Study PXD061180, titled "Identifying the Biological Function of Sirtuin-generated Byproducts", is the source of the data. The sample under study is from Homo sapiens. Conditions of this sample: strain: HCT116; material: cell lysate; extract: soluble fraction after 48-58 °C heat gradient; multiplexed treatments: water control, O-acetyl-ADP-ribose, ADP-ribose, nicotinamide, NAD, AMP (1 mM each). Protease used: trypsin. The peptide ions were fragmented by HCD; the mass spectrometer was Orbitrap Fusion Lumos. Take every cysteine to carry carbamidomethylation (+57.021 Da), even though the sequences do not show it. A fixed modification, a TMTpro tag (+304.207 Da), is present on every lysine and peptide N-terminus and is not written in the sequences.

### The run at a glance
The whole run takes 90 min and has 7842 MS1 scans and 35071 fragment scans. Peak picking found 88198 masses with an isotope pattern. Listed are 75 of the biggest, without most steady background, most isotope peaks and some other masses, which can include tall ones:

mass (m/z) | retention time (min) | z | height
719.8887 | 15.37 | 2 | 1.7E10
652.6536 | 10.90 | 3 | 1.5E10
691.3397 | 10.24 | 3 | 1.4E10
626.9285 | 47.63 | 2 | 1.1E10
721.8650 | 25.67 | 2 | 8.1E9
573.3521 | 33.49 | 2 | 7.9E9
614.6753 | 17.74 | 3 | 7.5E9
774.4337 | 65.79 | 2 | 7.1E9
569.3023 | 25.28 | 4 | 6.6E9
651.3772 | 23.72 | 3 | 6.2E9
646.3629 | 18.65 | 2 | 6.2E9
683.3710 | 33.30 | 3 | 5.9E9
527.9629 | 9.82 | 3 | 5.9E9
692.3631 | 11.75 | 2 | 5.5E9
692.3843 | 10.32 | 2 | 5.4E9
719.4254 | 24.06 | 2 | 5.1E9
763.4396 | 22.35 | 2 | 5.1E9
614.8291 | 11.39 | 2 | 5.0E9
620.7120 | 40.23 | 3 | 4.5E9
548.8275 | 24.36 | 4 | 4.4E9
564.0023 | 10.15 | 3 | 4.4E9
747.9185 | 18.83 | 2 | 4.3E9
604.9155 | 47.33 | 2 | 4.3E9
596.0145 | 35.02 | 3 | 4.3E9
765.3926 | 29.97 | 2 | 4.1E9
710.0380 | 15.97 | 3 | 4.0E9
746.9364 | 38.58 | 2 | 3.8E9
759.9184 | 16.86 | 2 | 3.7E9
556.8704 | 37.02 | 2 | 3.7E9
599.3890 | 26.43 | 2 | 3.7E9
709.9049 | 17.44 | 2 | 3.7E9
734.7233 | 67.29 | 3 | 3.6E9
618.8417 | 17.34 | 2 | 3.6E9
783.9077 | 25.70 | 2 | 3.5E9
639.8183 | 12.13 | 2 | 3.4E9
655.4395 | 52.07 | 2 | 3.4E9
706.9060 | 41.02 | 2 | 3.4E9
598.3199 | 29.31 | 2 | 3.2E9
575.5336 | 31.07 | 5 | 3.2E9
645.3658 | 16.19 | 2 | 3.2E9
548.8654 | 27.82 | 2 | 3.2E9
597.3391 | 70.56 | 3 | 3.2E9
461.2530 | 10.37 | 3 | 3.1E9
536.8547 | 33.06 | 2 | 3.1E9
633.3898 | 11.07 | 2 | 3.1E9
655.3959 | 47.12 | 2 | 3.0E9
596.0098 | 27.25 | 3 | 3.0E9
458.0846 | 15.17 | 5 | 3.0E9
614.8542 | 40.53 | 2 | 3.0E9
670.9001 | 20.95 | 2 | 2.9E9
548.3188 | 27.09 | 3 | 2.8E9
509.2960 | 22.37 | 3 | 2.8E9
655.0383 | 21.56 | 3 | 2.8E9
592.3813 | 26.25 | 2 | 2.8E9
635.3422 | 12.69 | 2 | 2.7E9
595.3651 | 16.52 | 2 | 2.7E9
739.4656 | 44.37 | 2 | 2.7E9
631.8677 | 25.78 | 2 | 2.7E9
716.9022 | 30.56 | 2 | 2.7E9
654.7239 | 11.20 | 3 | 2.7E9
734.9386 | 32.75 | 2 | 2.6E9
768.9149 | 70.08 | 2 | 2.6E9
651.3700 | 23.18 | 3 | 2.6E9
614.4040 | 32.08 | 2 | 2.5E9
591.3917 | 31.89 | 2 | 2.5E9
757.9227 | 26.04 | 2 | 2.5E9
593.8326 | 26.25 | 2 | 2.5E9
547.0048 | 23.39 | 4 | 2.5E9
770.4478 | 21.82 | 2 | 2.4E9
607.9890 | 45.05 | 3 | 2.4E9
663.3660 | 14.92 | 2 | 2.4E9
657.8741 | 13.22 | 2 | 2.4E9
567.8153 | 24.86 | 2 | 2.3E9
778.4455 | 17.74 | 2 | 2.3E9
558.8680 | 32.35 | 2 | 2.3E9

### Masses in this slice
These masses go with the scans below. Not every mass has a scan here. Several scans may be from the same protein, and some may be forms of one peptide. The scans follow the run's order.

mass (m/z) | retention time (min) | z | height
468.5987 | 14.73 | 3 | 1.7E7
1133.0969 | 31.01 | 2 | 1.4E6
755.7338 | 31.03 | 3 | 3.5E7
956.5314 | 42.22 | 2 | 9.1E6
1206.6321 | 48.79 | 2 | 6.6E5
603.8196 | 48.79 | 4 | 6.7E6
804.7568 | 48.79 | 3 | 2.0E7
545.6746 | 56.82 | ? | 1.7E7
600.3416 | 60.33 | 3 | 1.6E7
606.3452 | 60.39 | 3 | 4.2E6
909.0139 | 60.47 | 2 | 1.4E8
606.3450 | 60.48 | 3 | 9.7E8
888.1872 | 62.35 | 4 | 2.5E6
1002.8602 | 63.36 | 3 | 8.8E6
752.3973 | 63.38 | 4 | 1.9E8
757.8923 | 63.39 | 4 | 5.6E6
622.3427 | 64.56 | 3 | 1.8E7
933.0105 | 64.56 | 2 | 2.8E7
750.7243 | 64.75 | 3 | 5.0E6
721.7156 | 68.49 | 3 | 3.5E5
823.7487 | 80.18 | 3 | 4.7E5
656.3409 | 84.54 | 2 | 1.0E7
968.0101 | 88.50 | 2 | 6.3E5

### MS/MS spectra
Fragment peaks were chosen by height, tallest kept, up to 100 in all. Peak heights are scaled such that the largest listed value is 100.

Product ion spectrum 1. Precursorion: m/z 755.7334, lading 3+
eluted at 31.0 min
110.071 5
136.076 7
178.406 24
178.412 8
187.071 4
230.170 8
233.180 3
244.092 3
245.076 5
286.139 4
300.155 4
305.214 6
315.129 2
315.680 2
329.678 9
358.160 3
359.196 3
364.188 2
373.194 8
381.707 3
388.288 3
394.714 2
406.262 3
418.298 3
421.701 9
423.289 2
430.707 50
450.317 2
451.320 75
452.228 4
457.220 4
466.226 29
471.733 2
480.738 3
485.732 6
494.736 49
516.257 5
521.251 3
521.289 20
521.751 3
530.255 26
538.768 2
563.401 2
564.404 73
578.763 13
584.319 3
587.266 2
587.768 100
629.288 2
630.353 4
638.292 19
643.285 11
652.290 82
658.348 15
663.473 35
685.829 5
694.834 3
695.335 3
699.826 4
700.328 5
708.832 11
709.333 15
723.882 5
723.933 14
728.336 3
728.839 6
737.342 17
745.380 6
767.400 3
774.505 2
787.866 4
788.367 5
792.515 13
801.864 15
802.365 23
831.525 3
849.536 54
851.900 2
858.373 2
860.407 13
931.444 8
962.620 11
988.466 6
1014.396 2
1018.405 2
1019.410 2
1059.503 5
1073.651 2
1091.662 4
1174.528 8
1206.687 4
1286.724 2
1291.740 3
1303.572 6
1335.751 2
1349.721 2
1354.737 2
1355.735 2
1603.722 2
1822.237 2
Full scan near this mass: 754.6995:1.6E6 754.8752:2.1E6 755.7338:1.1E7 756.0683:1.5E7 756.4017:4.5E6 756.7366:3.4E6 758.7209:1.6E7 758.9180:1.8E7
Candidate: TDHSDAGADELGEVIK
Confidence: 99%
Labelled peaks: 110.071 = imm. H, 187.071 = int DA, 244.092 = int DAG, 245.076 = int DE, 286.139 = int GEV, 300.155 = int ELG, 305.214 = tag ion, 315.129 = int DAGA, 329.678 = b3^2+, 358.160 = int DEL, 364.188 = b4-18^2+, 373.194 = b4^2+, 406.262 = b1, 421.701 = b5-18^2+, 430.707 = b5^2+, 451.320 = y1, 457.220 = b6-18^2+, 466.226 = b6^2+, 485.732 = b7-18^2+, 494.736 = b7^2+, 521.251 = b8-18^2+, 521.289 = b2, 521.751 = b8-18^2+ M+1, 530.255 = b8^2+, 564.404 = y2, 578.763 = b9-18^2+, 587.768 = b9^2+, 630.353 = a3, 643.285 = b10-18^2+, 652.290 = b10^2+, 658.348 = b3, 663.473 = y3, 699.826 = b11-18^2+, 700.328 = b11-18^2+ M+1, 708.832 = b11^2+, 709.333 = b11^2+ M+1, 728.336 = b12-18^2+, 737.342 = b12^2+, 745.380 = b4, 774.505 = y4-18, 792.515 = y4, 801.864 = b13^2+, 802.365 = b13^2+ M+1, 831.525 = y5-18, 849.536 = y5, 860.407 = b5, 931.444 = b6, 962.620 = y6, 988.466 = b7, 1059.503 = b8, 1073.651 = y7-18, 1091.662 = y7, 1174.528 = b9, 1206.687 = y8, 1303.572 = b10

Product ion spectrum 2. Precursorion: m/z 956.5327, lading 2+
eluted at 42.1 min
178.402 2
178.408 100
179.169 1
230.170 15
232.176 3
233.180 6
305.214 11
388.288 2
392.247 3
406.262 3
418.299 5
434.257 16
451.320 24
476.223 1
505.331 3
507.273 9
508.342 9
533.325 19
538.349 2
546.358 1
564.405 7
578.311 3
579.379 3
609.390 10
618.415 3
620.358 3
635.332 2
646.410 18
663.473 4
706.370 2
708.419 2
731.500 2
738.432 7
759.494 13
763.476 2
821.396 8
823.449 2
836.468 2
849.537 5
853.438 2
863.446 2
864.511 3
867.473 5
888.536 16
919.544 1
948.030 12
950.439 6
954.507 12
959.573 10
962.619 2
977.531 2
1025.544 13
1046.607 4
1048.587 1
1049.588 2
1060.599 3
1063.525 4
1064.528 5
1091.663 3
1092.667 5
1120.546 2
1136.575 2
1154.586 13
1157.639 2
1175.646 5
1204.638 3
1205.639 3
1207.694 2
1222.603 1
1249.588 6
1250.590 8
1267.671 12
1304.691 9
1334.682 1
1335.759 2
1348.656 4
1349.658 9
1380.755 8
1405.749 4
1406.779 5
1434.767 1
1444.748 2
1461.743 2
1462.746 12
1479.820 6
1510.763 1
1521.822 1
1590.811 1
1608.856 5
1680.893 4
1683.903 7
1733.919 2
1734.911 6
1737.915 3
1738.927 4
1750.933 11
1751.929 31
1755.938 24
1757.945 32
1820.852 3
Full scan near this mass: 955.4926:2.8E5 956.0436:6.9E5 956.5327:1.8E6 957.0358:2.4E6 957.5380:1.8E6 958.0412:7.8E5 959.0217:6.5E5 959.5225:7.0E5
Compared with scan 1, this peptide measures about 353.13 Da lighter. Recurring here: scan 1's y1, y2, y3, y5, y6 and y7. Moved by the same mass: scan 1's b4 to 392.247 (b1 here), b5 to 507.273 (b2 here), b6 to 578.311 (b3 here), b7 to 635.332 (b4 here), b8 to 706.370 (b5 here).
Candidate: SDAGADELGEVIK
Confidence: 99%
Labelled peaks: 305.214 = tag ion, 392.247 = b1, 451.320 = y1, 507.273 = b2, 564.405 = y2, 578.311 = b3, 635.332 = b4, 663.473 = y3, 706.370 = b5, 821.396 = b6, 849.537 = y5, 950.439 = b7, 962.619 = y6, 1063.525 = b8, 1064.528 = b8 M+1, 1091.663 = y7, 1120.546 = b9, 1249.588 = b10, 1250.590 = b10 M+1, 1348.656 = b11, 1461.743 = b12

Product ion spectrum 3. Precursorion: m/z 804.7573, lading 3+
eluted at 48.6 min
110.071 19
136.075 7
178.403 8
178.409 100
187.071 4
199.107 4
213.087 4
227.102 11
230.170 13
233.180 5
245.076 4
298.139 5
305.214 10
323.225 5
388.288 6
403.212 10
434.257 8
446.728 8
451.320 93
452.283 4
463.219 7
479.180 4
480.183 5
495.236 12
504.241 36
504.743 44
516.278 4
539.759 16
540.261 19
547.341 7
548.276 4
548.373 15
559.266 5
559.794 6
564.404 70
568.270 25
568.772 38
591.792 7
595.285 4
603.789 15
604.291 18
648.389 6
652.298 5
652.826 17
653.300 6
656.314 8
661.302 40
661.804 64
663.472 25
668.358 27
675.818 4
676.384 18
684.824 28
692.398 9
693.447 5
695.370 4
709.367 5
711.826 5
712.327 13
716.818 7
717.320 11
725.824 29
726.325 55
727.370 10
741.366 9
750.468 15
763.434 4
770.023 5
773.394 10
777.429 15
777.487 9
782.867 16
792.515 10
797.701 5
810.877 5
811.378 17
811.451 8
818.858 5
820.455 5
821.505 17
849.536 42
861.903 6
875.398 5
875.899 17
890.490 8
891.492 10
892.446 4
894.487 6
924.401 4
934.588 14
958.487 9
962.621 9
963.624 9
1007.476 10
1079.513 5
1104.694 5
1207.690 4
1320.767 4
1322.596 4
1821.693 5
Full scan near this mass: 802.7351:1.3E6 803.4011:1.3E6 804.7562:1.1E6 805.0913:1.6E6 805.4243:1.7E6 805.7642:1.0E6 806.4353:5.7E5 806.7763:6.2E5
Compared with scan 1, this peptide measures about 147.07 Da heavier. Shared peaks include that scan's y1, y2, y3, y4, y5 and y6. Moved by the same mass, divided by the ion's charge: scan 1's b2 to 668.358 (b3 here), b3^2+ to 403.212 (b4^2+ here), b4 to 892.446 (b5 here), b4^2+ to 446.728 (b5^2+ here), b5 to 1007.476 (b6 here).
Candidate: FTDHSDAGADELGEVIK
Confidence: 99%
Labelled peaks: 110.071 = imm. H, 305.214 = tag ion, 403.212 = b4^2+, 446.728 = b5^2+, 451.320 = y1, 452.283 = b1, 495.236 = b6-18^2+, 504.241 = b6^2+, 504.743 = b6^2+ M+1, 539.759 = b7^2+, 540.261 = b7^2+ M+1, 559.266 = b8-18^2+, 564.404 = y2, 568.270 = b8^2+, 603.789 = b9^2+, 604.291 = b9^2+ M+1, 652.298 = b10-18^2+, 661.302 = b10^2+, 661.804 = b10^2+ M+1, 663.472 = y3, 668.358 = b3, 716.818 = b11-18^2+, 717.320 = b11-18^2+ M+1, 725.824 = b11^2+, 792.515 = y4, 810.877 = b13^2+, 849.536 = y5, 875.398 = b14^2+, 892.446 = b5, 962.621 = y6, 963.624 = y6 M+1, 1007.476 = b6

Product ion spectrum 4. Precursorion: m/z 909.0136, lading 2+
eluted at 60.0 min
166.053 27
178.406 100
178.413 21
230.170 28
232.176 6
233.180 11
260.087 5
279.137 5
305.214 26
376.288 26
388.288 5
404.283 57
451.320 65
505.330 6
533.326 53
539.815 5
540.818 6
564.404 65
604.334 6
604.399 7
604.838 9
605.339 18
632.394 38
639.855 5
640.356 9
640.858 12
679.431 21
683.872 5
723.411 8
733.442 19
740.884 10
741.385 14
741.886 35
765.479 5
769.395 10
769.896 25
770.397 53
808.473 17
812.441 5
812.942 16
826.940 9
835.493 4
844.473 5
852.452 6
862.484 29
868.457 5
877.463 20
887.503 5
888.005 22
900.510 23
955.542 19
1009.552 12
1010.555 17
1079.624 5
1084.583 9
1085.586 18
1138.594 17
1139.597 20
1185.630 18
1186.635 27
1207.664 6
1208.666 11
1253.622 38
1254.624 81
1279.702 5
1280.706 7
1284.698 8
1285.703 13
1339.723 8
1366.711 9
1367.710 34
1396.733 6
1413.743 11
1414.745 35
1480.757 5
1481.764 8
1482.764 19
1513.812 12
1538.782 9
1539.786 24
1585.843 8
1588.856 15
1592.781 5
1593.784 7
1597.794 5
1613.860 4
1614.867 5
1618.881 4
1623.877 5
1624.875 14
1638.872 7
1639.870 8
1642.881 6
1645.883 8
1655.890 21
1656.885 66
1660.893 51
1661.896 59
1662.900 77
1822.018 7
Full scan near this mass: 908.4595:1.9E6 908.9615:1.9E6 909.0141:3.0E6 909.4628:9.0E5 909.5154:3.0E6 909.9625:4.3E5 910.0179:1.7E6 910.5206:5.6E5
Candidate: VEVTEFEDIK
Confidence: 99%
Labelled peaks: 305.214 = tag ion, 376.288 = a1, 404.283 = b1, 451.320 = y1, 505.330 = a2, 533.326 = b2, 564.404 = y2, 604.399 = a3, 632.394 = b3, 679.431 = y3, 733.442 = b4, 808.473 = y4, 844.473 = b5-18, 862.484 = b5, 955.542 = y5, 1009.552 = b6, 1084.583 = y6, 1138.594 = b7, 1139.597 = b7 M+1, 1185.630 = y7, 1253.622 = b8, 1284.698 = y8, 1366.711 = b9, 1413.743 = y9

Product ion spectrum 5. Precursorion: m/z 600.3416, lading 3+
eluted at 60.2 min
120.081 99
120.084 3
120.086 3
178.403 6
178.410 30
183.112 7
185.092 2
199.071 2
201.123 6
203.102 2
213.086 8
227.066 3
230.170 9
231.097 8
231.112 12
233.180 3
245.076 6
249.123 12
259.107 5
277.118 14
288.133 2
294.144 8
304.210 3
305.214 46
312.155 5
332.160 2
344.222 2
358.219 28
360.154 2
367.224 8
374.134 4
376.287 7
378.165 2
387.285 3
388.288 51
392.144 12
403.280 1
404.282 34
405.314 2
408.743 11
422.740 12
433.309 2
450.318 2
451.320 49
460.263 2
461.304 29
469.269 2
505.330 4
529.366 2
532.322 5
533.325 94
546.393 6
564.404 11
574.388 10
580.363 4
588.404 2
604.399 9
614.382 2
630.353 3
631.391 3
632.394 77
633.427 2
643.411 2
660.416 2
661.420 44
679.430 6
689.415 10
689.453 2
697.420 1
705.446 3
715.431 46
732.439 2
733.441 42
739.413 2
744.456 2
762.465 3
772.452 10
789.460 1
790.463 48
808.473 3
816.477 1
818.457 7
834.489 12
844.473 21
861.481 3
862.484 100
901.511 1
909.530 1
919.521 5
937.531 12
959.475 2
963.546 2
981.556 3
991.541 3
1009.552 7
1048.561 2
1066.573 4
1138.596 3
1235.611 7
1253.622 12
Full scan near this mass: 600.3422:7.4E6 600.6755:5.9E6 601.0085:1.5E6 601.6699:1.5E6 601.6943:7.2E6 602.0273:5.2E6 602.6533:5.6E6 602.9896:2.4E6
Relative to scan 4, the neutral mass is about 18.01 Da lighter. Recurring here: that scan's b2, b3, b4, b5, b6, b7, y1 and y2. Shifted by that mass: that scan's b8 to 1235.611, y3 to 661.420, y4 to 790.463, y5 to 937.531, y6 to 1066.573.
Candidate: VEVTEFED[-18.0106]IK
Confidence: 85%
Other possibilities: something unlisted, probability 15%
Labelled peaks: 120.081 = imm. F, 183.112 = int VT-18, 199.071 = int ED[-18.0106]-28, 201.123 = int VT, 203.102 = int TE-28, 213.086 = int TE-18, 227.066 = int ED[-18.0106], 231.097 = int TE, 249.123 = int EF-28, 259.107 = int EF-18, 277.118 = int EF, 305.214 = tag ion, 360.154 = int TEF-18, 374.134 = int FED[-18.0106], 376.287 = a1, 378.165 = int TEF, 404.282 = b1, 433.309 = y1-18, 451.320 = y1, 460.263 = y5-18^2+, 469.269 = y5^2+, 505.330 = a2, 533.325 = b2, 546.393 = y2-18, 564.404 = y2, 604.399 = a3, 614.382 = b3-18, 632.394 = b3, 643.411 = y3-18, 661.420 = y3, 705.446 = a4, 715.431 = b4-18, 733.441 = b4, 772.452 = y4-18, 790.463 = y4, 834.489 = a5, 844.473 = b5-18, 862.484 = b5, 919.521 = y5-18, 937.531 = y5, 981.556 = a6, 991.541 = b6-18, 1009.552 = b6, 1048.561 = y6-18, 1066.573 = y6, 1138.596 = b7, 1235.611 = b8

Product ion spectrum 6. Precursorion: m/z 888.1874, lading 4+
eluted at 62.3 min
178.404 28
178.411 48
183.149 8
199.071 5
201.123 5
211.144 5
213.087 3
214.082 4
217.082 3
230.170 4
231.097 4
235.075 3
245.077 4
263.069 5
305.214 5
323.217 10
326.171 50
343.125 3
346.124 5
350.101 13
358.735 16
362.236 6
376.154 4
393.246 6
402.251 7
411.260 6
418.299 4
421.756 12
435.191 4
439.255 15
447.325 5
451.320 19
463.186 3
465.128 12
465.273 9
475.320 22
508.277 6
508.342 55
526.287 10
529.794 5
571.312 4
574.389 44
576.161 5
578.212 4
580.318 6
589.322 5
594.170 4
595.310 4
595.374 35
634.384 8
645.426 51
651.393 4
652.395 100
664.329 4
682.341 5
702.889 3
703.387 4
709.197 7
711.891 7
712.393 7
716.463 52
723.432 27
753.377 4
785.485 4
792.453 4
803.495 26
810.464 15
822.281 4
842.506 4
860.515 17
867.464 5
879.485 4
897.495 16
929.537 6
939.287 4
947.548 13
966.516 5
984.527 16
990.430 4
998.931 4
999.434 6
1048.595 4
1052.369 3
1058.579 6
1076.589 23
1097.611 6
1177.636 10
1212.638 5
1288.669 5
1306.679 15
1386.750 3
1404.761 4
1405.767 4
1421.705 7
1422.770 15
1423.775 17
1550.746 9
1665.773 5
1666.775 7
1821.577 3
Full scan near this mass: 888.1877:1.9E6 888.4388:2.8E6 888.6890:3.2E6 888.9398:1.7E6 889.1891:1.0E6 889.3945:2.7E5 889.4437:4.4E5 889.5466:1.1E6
Candidate: GIVAASGSETEDEDSM[+15.9949]DIPLDLSSSAGSGK
Confidence: 99%
Labelled peaks: 183.149 = int IP-28, 199.071 = int SE-18, 201.123 = int LS, 211.144 = int IP, 213.087 = int ET-18, 217.082 = int SE, 231.097 = int ET, 235.075 = int SM[+15.9949], 245.077 = int ED, 263.069 = int M[+15.9949]D, 305.214 = tag ion, 326.171 = int DIP, 346.124 = int TED, 350.101 = int DSM[+15.9949], 362.236 = b1, 376.154 = int M[+15.9949]DI, 439.255 = int DIPL, 447.325 = a2, 451.320 = y1, 463.186 = int SM[+15.9949]DI, 465.128 = int DSM[+15.9949]D, 475.320 = b2, 508.342 = y2, 526.287 = int PLDLS, 574.389 = b3, 595.374 = y3, 634.384 = y4-18, 645.426 = b4, 652.395 = y4, 702.889 = y12-18^2+, 703.387 = y12-18^2+ M+1, 711.891 = y12^2+, 712.393 = y12^2+ M+1, 716.463 = b5, 723.432 = y5, 785.485 = b6-18, 792.453 = y6-18, 803.495 = b6, 810.464 = y6, 842.506 = b7-18, 860.515 = b7, 879.485 = y7-18, 897.495 = y7, 929.537 = b8-18, 947.548 = b8, 966.516 = y8-18, 984.527 = y8, 1048.595 = a9, 1058.579 = b9-18, 1076.589 = b9, 1097.611 = y9, 1177.636 = b10, 1212.638 = y10, 1288.669 = b11-18, 1306.679 = b11, 1404.761 = y12-18, 1405.767 = y12-18 M+1, 1421.705 = b12, 1422.770 = y12, 1423.775 = y12 M+1, 1550.746 = b13, 1665.773 = b14, 1666.775 = b14 M+1

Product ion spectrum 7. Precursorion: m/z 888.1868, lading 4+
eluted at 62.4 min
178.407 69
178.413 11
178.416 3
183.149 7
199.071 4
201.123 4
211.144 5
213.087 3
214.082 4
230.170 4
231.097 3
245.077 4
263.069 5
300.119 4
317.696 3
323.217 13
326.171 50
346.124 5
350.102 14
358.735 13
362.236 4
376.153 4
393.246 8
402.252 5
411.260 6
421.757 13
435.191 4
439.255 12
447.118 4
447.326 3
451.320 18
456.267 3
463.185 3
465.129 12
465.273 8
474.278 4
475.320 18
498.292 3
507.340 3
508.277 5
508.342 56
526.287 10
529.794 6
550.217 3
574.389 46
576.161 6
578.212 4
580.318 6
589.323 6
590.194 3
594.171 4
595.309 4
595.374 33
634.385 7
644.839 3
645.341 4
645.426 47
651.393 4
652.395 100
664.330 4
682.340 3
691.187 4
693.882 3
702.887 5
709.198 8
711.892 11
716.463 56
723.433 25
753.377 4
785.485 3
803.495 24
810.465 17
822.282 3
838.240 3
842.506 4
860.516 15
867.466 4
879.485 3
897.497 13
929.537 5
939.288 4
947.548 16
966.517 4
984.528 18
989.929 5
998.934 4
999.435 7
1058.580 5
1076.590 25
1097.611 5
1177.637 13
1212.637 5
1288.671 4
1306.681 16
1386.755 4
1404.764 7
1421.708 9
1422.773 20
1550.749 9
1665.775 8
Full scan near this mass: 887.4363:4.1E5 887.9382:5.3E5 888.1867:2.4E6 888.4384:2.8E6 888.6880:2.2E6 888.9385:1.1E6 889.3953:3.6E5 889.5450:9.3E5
Same precursor as scan 6 and at about the same time. Shared peaks include that scan's y5, y6, y7, y8, y9, y10, y12 and y12^2+.
Candidate: GIVAASGSETEDEDSM[+15.9949]DIPLDLSSSAGSGK
Confidence: 99%
Labelled peaks: 183.149 = int IP-28, 201.123 = int LS, 211.144 = int IP, 213.087 = int ET-18, 231.097 = int ET, 245.077 = int ED, 263.069 = int M[+15.9949]D, 317.696 = y4-18^2+, 326.171 = int DIP, 346.124 = int TED, 350.102 = int DSM[+15.9949], 362.236 = b1, 376.153 = int M[+15.9949]DI, 439.255 = int DIPL, 447.326 = a2, 451.320 = y1, 463.185 = int SM[+15.9949]DI, 465.129 = int DSM[+15.9949]D, 475.320 = b2, 508.342 = y2, 526.287 = int PLDLS, 574.389 = b3, 595.374 = y3, 634.385 = y4-18, 645.426 = b4, 652.395 = y4, 702.887 = y12-18^2+, 711.892 = y12^2+, 716.463 = b5, 723.433 = y5, 785.485 = b6-18, 803.495 = b6, 810.465 = y6, 842.506 = b7-18, 860.516 = b7, 879.485 = y7-18, 897.497 = y7, 929.537 = b8-18, 947.548 = b8, 966.517 = y8-18, 984.528 = y8, 1058.580 = b9-18, 1076.590 = b9, 1097.611 = y9, 1177.637 = b10, 1212.637 = y10, 1288.671 = b11-18, 1306.681 = b11, 1404.764 = y12-18, 1421.708 = b12, 1422.773 = y12, 1550.749 = b13, 1665.775 = b14

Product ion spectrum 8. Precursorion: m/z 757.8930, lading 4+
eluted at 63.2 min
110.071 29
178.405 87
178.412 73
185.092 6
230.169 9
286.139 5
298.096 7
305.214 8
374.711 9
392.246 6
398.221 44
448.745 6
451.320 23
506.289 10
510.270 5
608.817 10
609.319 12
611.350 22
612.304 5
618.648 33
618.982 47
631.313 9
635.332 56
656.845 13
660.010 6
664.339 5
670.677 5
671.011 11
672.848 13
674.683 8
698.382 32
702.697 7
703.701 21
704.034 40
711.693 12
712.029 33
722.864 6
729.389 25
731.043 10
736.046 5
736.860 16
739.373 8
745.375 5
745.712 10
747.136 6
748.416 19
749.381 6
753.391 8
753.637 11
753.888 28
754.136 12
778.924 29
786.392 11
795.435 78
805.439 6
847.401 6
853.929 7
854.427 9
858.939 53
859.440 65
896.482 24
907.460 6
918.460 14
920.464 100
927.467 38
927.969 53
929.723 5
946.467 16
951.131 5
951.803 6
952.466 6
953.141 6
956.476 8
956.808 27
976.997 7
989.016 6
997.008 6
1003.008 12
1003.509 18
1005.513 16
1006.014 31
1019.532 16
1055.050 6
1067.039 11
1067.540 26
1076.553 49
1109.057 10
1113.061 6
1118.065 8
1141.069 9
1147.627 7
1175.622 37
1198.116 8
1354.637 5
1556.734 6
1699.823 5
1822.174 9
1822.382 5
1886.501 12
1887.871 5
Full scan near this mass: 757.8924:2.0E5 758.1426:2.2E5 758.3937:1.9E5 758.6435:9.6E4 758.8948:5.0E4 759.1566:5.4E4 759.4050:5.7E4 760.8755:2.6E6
Candidate: unidentified

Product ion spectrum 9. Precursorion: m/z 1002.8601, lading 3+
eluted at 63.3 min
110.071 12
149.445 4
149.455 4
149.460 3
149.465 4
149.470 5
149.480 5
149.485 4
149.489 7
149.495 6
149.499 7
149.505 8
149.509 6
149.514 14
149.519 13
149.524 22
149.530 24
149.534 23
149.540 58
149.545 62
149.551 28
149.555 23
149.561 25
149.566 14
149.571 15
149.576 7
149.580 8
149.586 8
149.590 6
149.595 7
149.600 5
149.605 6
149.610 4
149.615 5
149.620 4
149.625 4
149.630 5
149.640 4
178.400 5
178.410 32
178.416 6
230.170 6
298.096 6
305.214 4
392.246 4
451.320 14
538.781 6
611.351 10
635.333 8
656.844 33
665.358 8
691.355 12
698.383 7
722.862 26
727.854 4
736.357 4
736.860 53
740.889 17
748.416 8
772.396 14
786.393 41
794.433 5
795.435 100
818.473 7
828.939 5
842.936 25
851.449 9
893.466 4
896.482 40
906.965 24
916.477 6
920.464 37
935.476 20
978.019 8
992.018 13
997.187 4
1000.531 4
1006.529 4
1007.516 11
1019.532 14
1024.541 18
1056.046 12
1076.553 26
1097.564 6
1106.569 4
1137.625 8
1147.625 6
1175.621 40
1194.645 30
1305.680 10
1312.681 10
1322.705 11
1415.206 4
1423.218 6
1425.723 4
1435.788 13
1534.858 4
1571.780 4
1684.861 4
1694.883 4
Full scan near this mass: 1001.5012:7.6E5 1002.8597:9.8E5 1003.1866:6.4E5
Candidate: SNELGDVGVHCVLQGLQTPSCK
Confidence: 99%
Labelled peaks: 110.071 = imm. H, 298.096 = int HC, 305.214 = tag ion, 392.246 = b1, 451.320 = y1, 611.351 = y2, 635.333 = b3, 656.844 = b10^2+, 698.383 = y3, 727.854 = b11-18^2+, 736.860 = b11^2+, 748.416 = b4, 786.393 = b12^2+, 795.435 = y4, 842.936 = b13^2+, 896.482 = y5, 906.965 = b14^2+, 916.477 = y13^2+, 920.464 = b6, 935.476 = b15^2+, 992.018 = b16^2+, 997.187 = parent-17^3+, 1006.529 = y6-18, 1007.516 = y6-17, 1019.532 = b7, 1024.541 = y6, 1056.046 = b17^2+, 1076.553 = b8, 1097.564 = b18-18^2+, 1106.569 = b18^2+, 1137.625 = y7, 1147.625 = a9, 1175.621 = b9, 1194.645 = y8, 1305.680 = y9-17, 1312.681 = b10, 1322.705 = y9, 1435.788 = y10, 1534.858 = y11, 1571.780 = b12, 1684.861 = b13, 1694.883 = y12

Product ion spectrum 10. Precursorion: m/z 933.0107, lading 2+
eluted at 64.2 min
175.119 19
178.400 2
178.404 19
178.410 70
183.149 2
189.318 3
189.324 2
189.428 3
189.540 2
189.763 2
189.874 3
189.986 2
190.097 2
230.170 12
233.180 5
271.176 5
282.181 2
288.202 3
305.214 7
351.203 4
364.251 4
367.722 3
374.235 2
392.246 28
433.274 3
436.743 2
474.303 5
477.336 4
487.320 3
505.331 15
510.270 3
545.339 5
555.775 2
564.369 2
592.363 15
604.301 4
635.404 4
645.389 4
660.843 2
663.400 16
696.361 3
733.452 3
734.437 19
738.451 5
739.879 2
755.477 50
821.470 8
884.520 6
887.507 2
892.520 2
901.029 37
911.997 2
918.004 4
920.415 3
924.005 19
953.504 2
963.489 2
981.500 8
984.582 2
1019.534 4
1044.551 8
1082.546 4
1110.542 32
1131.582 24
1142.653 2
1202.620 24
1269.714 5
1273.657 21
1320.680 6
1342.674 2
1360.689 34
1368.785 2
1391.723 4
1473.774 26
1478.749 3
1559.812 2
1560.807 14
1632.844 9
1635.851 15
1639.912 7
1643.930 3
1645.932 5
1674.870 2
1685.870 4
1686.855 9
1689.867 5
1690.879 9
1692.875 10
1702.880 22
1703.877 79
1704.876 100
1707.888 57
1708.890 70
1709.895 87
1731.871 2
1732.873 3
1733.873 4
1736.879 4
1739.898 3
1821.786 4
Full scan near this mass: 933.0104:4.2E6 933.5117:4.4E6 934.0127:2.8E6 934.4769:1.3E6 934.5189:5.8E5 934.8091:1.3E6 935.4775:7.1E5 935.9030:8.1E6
Candidate: SLSAASCEPLASVLR
Confidence: 99%
Labelled peaks: 175.119 = y1, 271.176 = y2-17, 282.181 = int PLA, 288.202 = y2, 305.214 = tag ion, 364.251 = a1, 392.246 = b1, 474.303 = y4, 477.336 = a2, 487.320 = b2-18, 505.331 = b2, 545.339 = y5, 564.369 = a3, 592.363 = b3, 635.404 = a4, 645.389 = b4-18, 663.400 = b4, 734.437 = b5, 738.451 = y7-17, 755.477 = y7, 821.470 = b6, 884.520 = y8, 924.005 = parent-18^2+, 953.504 = a7, 963.489 = b7-18, 981.500 = b7, 1044.551 = y9, 1082.546 = a8, 1110.542 = b8, 1131.582 = y10, 1202.620 = y11, 1273.657 = y12, 1320.680 = b10, 1342.674 = y13-18, 1360.689 = y13, 1391.723 = b11, 1473.774 = y14, 1478.749 = b12, 1559.812 = b13-18

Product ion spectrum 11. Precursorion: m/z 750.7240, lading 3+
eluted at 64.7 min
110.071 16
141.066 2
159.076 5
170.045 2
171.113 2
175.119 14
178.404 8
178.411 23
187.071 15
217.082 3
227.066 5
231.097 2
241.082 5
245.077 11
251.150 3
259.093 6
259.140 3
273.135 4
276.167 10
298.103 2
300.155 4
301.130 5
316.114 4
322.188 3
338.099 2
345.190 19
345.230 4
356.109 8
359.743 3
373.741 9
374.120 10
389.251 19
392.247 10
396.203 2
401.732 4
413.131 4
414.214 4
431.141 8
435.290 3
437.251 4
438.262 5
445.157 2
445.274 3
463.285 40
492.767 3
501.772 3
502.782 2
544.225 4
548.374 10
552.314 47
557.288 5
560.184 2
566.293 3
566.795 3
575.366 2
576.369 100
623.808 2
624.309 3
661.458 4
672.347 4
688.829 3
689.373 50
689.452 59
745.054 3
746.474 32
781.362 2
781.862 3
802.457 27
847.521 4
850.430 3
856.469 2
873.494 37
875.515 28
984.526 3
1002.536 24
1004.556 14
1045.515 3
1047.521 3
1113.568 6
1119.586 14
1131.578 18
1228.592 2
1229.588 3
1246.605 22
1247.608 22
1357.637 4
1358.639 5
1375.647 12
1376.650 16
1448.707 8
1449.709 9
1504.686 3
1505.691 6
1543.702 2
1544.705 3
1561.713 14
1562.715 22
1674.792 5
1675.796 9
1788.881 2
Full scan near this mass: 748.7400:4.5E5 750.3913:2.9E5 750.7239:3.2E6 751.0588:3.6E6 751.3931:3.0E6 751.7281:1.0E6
Candidate: SALLGEEDEEALHYLTR
Confidence: 99%
Labelled peaks: 110.071 = imm. H, 159.076 = int GE-28, 171.113 = int LG, 175.119 = y1, 187.071 = int GE, 217.082 = int ED-28, 227.066 = int ED-18, 231.097 = int EE-28, 241.082 = int EE-18, 245.077 = int ED, 251.150 = int LH, 259.093 = int EE, 259.140 = y2-17, 273.135 = int HY-28, 276.167 = y2, 298.103 = int GEE-18, 300.155 = int LGE, 301.130 = int HY, 316.114 = int GEE, 322.188 = int ALH, 345.190 = y5^2+, 356.109 = int EED-18, 374.120 = int EED, 389.251 = y3, 392.247 = b1, 401.732 = y6^2+, 414.214 = int LHY, 431.141 = int GEED, 435.290 = a2, 437.251 = y7^2+, 445.157 = int DEEA, 445.274 = b2-18, 463.285 = b2, 492.767 = y8-18^2+, 501.772 = y8^2+, 548.374 = a3, 552.314 = y4, 557.288 = y9-18^2+, 566.293 = y9^2+, 566.795 = y9^2+ M+1, 576.369 = b3, 623.808 = y10^2+, 624.309 = y10^2+ M+1, 661.458 = a4, 672.347 = y5-17, 689.373 = y5, 689.452 = b4, 745.054 = parent-17^3+, 746.474 = b5, 781.362 = y13^2+, 781.862 = y13^2+ M+1, 802.457 = y6, 847.521 = a6, 856.469 = y7-17, 873.494 = y7, 875.515 = b6, 984.526 = y8-18, 1002.536 = y8, 1004.556 = b7, 1113.568 = y9-18, 1119.586 = b8, 1131.578 = y9, 1228.592 = y10-18, 1229.588 = y10-17, 1246.605 = y10, 1247.608 = y10 M+1, 1357.637 = y11-18, 1358.639 = y11-18 M+1, 1375.647 = y11, 1376.650 = y11 M+1, 1448.707 = b11, 1449.709 = b11 M+1, 1504.686 = y12, 1543.702 = y13-18, 1544.705 = y13-18 M+1, 1561.713 = y13, 1562.715 = y13 M+1, 1674.792 = y14, 1675.796 = y14 M+1

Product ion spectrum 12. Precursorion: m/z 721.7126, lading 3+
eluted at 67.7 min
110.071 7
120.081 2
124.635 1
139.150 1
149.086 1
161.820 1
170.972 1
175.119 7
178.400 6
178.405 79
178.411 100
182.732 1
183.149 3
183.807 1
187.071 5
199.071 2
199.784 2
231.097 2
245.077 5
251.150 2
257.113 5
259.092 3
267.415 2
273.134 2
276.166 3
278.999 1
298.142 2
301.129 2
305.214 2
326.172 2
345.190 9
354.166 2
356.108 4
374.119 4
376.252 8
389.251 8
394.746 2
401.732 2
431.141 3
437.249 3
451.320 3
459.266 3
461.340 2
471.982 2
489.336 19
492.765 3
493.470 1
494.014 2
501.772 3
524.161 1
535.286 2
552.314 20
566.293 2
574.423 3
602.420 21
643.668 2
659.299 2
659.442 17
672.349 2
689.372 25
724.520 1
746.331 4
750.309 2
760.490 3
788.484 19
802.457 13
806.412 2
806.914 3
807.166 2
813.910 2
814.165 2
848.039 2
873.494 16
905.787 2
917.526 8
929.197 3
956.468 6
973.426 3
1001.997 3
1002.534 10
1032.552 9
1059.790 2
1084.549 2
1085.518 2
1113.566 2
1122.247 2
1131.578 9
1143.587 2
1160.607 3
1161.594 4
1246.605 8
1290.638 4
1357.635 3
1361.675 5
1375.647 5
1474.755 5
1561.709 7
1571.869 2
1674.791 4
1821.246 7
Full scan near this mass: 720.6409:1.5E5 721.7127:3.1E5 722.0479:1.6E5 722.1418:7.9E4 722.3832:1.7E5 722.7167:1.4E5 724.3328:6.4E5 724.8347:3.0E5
Compared with scan 11, the neutral mass is about 87.03 Da lighter. Shared peaks include that scan's y8, y8^2+, y9, y9^2+, y10, y11, y13 and y14. Shifted by that mass: that scan's b2 to 376.252 (b1 here), b3 to 489.336 (b2 here), b4 to 602.420 (b3 here), b5 to 659.442 (b4 here), b6 to 788.484 (b5 here).
Candidate: ALLGEEDEEALHYLTR
Confidence: 99%
Labelled peaks: 110.071 = imm. H, 175.119 = y1, 187.071 = int GE, 231.097 = int EE-28, 245.077 = int ED, 251.150 = int LH, 259.092 = int EE, 273.134 = int HY-28, 276.166 = y2, 301.129 = int HY, 305.214 = tag ion, 345.190 = y5^2+, 356.108 = int EED-18, 374.119 = int EED, 376.252 = b1, 389.251 = y3, 401.732 = y6^2+, 431.141 = int GEED, 437.249 = y7^2+, 461.340 = a2, 489.336 = b2, 492.765 = y8-18^2+, 501.772 = y8^2+, 535.286 = y4-17, 552.314 = y4, 566.293 = y9^2+, 574.423 = a3, 602.420 = b3, 659.442 = b4, 672.349 = y5-17, 689.372 = y5, 760.490 = a5, 788.484 = b5, 802.457 = y6, 806.412 = b12^2+, 806.914 = b12^2+ M+1, 873.494 = y7, 917.526 = b6, 1002.534 = y8, 1032.552 = b7, 1113.566 = y9-18, 1131.578 = y9, 1143.587 = b8-18, 1161.594 = b8, 1246.605 = y10, 1290.638 = b9, 1357.635 = y11-18, 1361.675 = b10, 1375.647 = y11, 1474.755 = b11, 1561.709 = y13, 1674.791 = y14

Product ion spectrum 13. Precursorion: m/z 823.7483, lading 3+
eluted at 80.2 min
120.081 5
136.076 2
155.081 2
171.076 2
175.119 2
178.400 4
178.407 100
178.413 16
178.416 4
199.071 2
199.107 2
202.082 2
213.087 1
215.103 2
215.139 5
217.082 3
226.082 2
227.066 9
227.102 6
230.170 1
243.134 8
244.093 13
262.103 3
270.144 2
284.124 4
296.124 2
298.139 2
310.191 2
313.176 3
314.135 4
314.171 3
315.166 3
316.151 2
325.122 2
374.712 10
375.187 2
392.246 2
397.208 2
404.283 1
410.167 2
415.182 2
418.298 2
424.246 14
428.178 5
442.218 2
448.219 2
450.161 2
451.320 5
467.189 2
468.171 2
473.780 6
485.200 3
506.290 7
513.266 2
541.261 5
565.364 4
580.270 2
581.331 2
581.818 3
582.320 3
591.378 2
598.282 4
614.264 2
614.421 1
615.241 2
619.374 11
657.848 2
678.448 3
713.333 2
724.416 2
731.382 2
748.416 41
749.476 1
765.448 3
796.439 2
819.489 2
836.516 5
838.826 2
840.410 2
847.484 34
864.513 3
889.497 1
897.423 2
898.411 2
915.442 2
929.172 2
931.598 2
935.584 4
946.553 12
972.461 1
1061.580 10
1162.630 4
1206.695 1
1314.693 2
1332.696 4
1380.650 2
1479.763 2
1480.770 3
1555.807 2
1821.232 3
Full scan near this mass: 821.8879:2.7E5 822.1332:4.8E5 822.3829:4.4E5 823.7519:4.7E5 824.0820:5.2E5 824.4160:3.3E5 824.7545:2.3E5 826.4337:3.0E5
Candidate: SNLEVVDTSTFGPESNILEN
Confidence: 99%
Labelled peaks: 120.081 = imm. F, 244.093 = y2-18, 262.103 = y2, 284.124 = int GPE, 296.124 = int PES-18, 298.139 = int VDT-18, 314.135 = int PES, 314.171 = int VVD, 315.166 = int SNI, 316.151 = int VDT, 375.187 = y3, 392.246 = b1, 428.178 = int PESN, 506.290 = b2, 541.261 = int PESNI, 591.378 = a3, 619.374 = b3, 748.416 = b4, 819.489 = a5, 847.484 = b5, 898.411 = y8-17, 915.442 = y8, 946.553 = b6, 972.461 = y9, 1061.580 = b7, 1162.630 = b8, 1332.696 = b10-18, 1479.763 = b11-18, 1480.770 = b11-18 M+1

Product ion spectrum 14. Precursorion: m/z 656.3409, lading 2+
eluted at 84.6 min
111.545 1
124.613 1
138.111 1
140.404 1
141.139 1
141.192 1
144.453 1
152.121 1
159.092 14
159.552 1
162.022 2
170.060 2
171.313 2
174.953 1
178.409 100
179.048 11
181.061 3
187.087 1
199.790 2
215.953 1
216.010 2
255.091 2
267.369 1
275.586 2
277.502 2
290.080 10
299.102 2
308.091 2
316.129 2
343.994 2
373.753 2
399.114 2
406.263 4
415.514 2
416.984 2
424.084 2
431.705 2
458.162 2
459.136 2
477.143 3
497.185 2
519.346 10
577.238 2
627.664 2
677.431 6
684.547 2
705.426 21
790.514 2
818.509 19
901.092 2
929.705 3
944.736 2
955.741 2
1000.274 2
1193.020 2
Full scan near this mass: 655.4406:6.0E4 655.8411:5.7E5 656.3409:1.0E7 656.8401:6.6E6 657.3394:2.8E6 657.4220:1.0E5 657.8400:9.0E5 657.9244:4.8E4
Candidate: TLWIWEC
Confidence: 99%
Labelled peaks: 159.092 = imm. W, 179.048 = y1, 290.080 = y2-18, 308.091 = y2, 406.263 = b1, 519.346 = b2, 677.431 = a3, 705.426 = b3, 790.514 = a4, 818.509 = b4

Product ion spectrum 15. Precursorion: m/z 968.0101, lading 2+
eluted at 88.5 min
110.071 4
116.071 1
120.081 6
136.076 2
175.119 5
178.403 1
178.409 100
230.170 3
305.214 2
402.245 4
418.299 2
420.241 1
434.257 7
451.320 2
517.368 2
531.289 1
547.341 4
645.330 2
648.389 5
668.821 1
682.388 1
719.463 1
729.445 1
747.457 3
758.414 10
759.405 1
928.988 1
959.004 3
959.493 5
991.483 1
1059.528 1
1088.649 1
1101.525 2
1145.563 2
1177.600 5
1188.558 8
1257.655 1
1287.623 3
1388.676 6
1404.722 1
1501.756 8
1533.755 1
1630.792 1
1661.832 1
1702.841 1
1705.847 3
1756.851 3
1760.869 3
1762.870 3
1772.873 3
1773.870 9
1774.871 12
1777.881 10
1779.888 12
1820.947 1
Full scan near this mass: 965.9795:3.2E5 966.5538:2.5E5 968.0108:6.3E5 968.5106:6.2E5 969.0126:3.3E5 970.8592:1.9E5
Candidate: ELTVSNNDINEAGVR
Confidence: 99%
Labelled peaks: 175.119 = y1, 305.214 = tag ion, 402.245 = y4, 434.257 = b1, 531.289 = y5, 547.341 = b2, 645.330 = y6, 648.389 = b3, 719.463 = a4, 729.445 = b4-18, 747.457 = b4, 758.414 = y7, 959.004 = parent-18^2+, 959.493 = parent-17^2+, 1101.525 = y10, 1177.600 = b8, 1188.558 = y11, 1287.623 = y12, 1388.676 = y13, 1404.722 = b10, 1501.756 = y14, 1533.755 = b11, 1661.832 = b13

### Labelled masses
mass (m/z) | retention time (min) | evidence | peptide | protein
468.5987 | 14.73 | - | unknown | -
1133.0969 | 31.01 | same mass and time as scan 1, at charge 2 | TDHSDAGADELGEVIK | SET
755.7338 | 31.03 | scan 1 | TDHSDAGADELGEVIK | SET
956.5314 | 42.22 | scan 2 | SDAGADELGEVIK | SET
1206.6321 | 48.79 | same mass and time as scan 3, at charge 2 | FTDHSDAGADELGEVIK | SET
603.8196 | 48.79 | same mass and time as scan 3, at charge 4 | FTDHSDAGADELGEVIK | SET
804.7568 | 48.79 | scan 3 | FTDHSDAGADELGEVIK | SET
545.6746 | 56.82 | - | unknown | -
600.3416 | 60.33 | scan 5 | VEVTEFED[-18.0106]IK | SET (or a close relative)
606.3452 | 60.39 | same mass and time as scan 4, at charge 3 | VEVTEFEDIK | SET (or a close relative)
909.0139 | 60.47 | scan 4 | VEVTEFEDIK | SET (or a close relative)
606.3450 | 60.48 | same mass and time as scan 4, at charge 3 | VEVTEFEDIK | SET (or a close relative)
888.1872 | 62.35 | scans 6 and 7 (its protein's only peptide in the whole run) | GIVAASGSETEDEDSM[+15.9949]DIPLDLSSSAGSGK | TGIF1 (rests on one peptide)
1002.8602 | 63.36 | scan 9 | SNELGDVGVHCVLQGLQTPSCK | RNH1
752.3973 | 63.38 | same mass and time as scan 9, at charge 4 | SNELGDVGVHCVLQGLQTPSCK | RNH1
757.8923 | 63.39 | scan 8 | unknown | -
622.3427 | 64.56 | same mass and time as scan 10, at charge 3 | SLSAASCEPLASVLR | RNH1
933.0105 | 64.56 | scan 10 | SLSAASCEPLASVLR | RNH1
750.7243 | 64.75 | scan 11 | SALLGEEDEEALHYLTR | SET
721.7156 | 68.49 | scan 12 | ALLGEEDEEALHYLTR | SET
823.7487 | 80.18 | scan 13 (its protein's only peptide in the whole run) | SNLEVVDTSTFGPESNILEN | PHF3 (rests on one peptide)
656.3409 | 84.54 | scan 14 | TLWIWEC | RNH1
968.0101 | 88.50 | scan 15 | ELTVSNNDINEAGVR | RNH1

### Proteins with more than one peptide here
- Scans 1, 2, 3, 4, 5, 11 and 12: 6 peptides of Protein SET (SET, Q01105). These scans cover residues 106-132 and 206-222 of its 290 residues. 1 of the peptides could also come from a close relative.
- Scans 9, 10, 14 and 15: 4 peptides of Ribonuclease inhibitor (RNH1, P13489). These scans cover residues 65-86, 153-167, 174-188 and 260-266 of its 461 residues.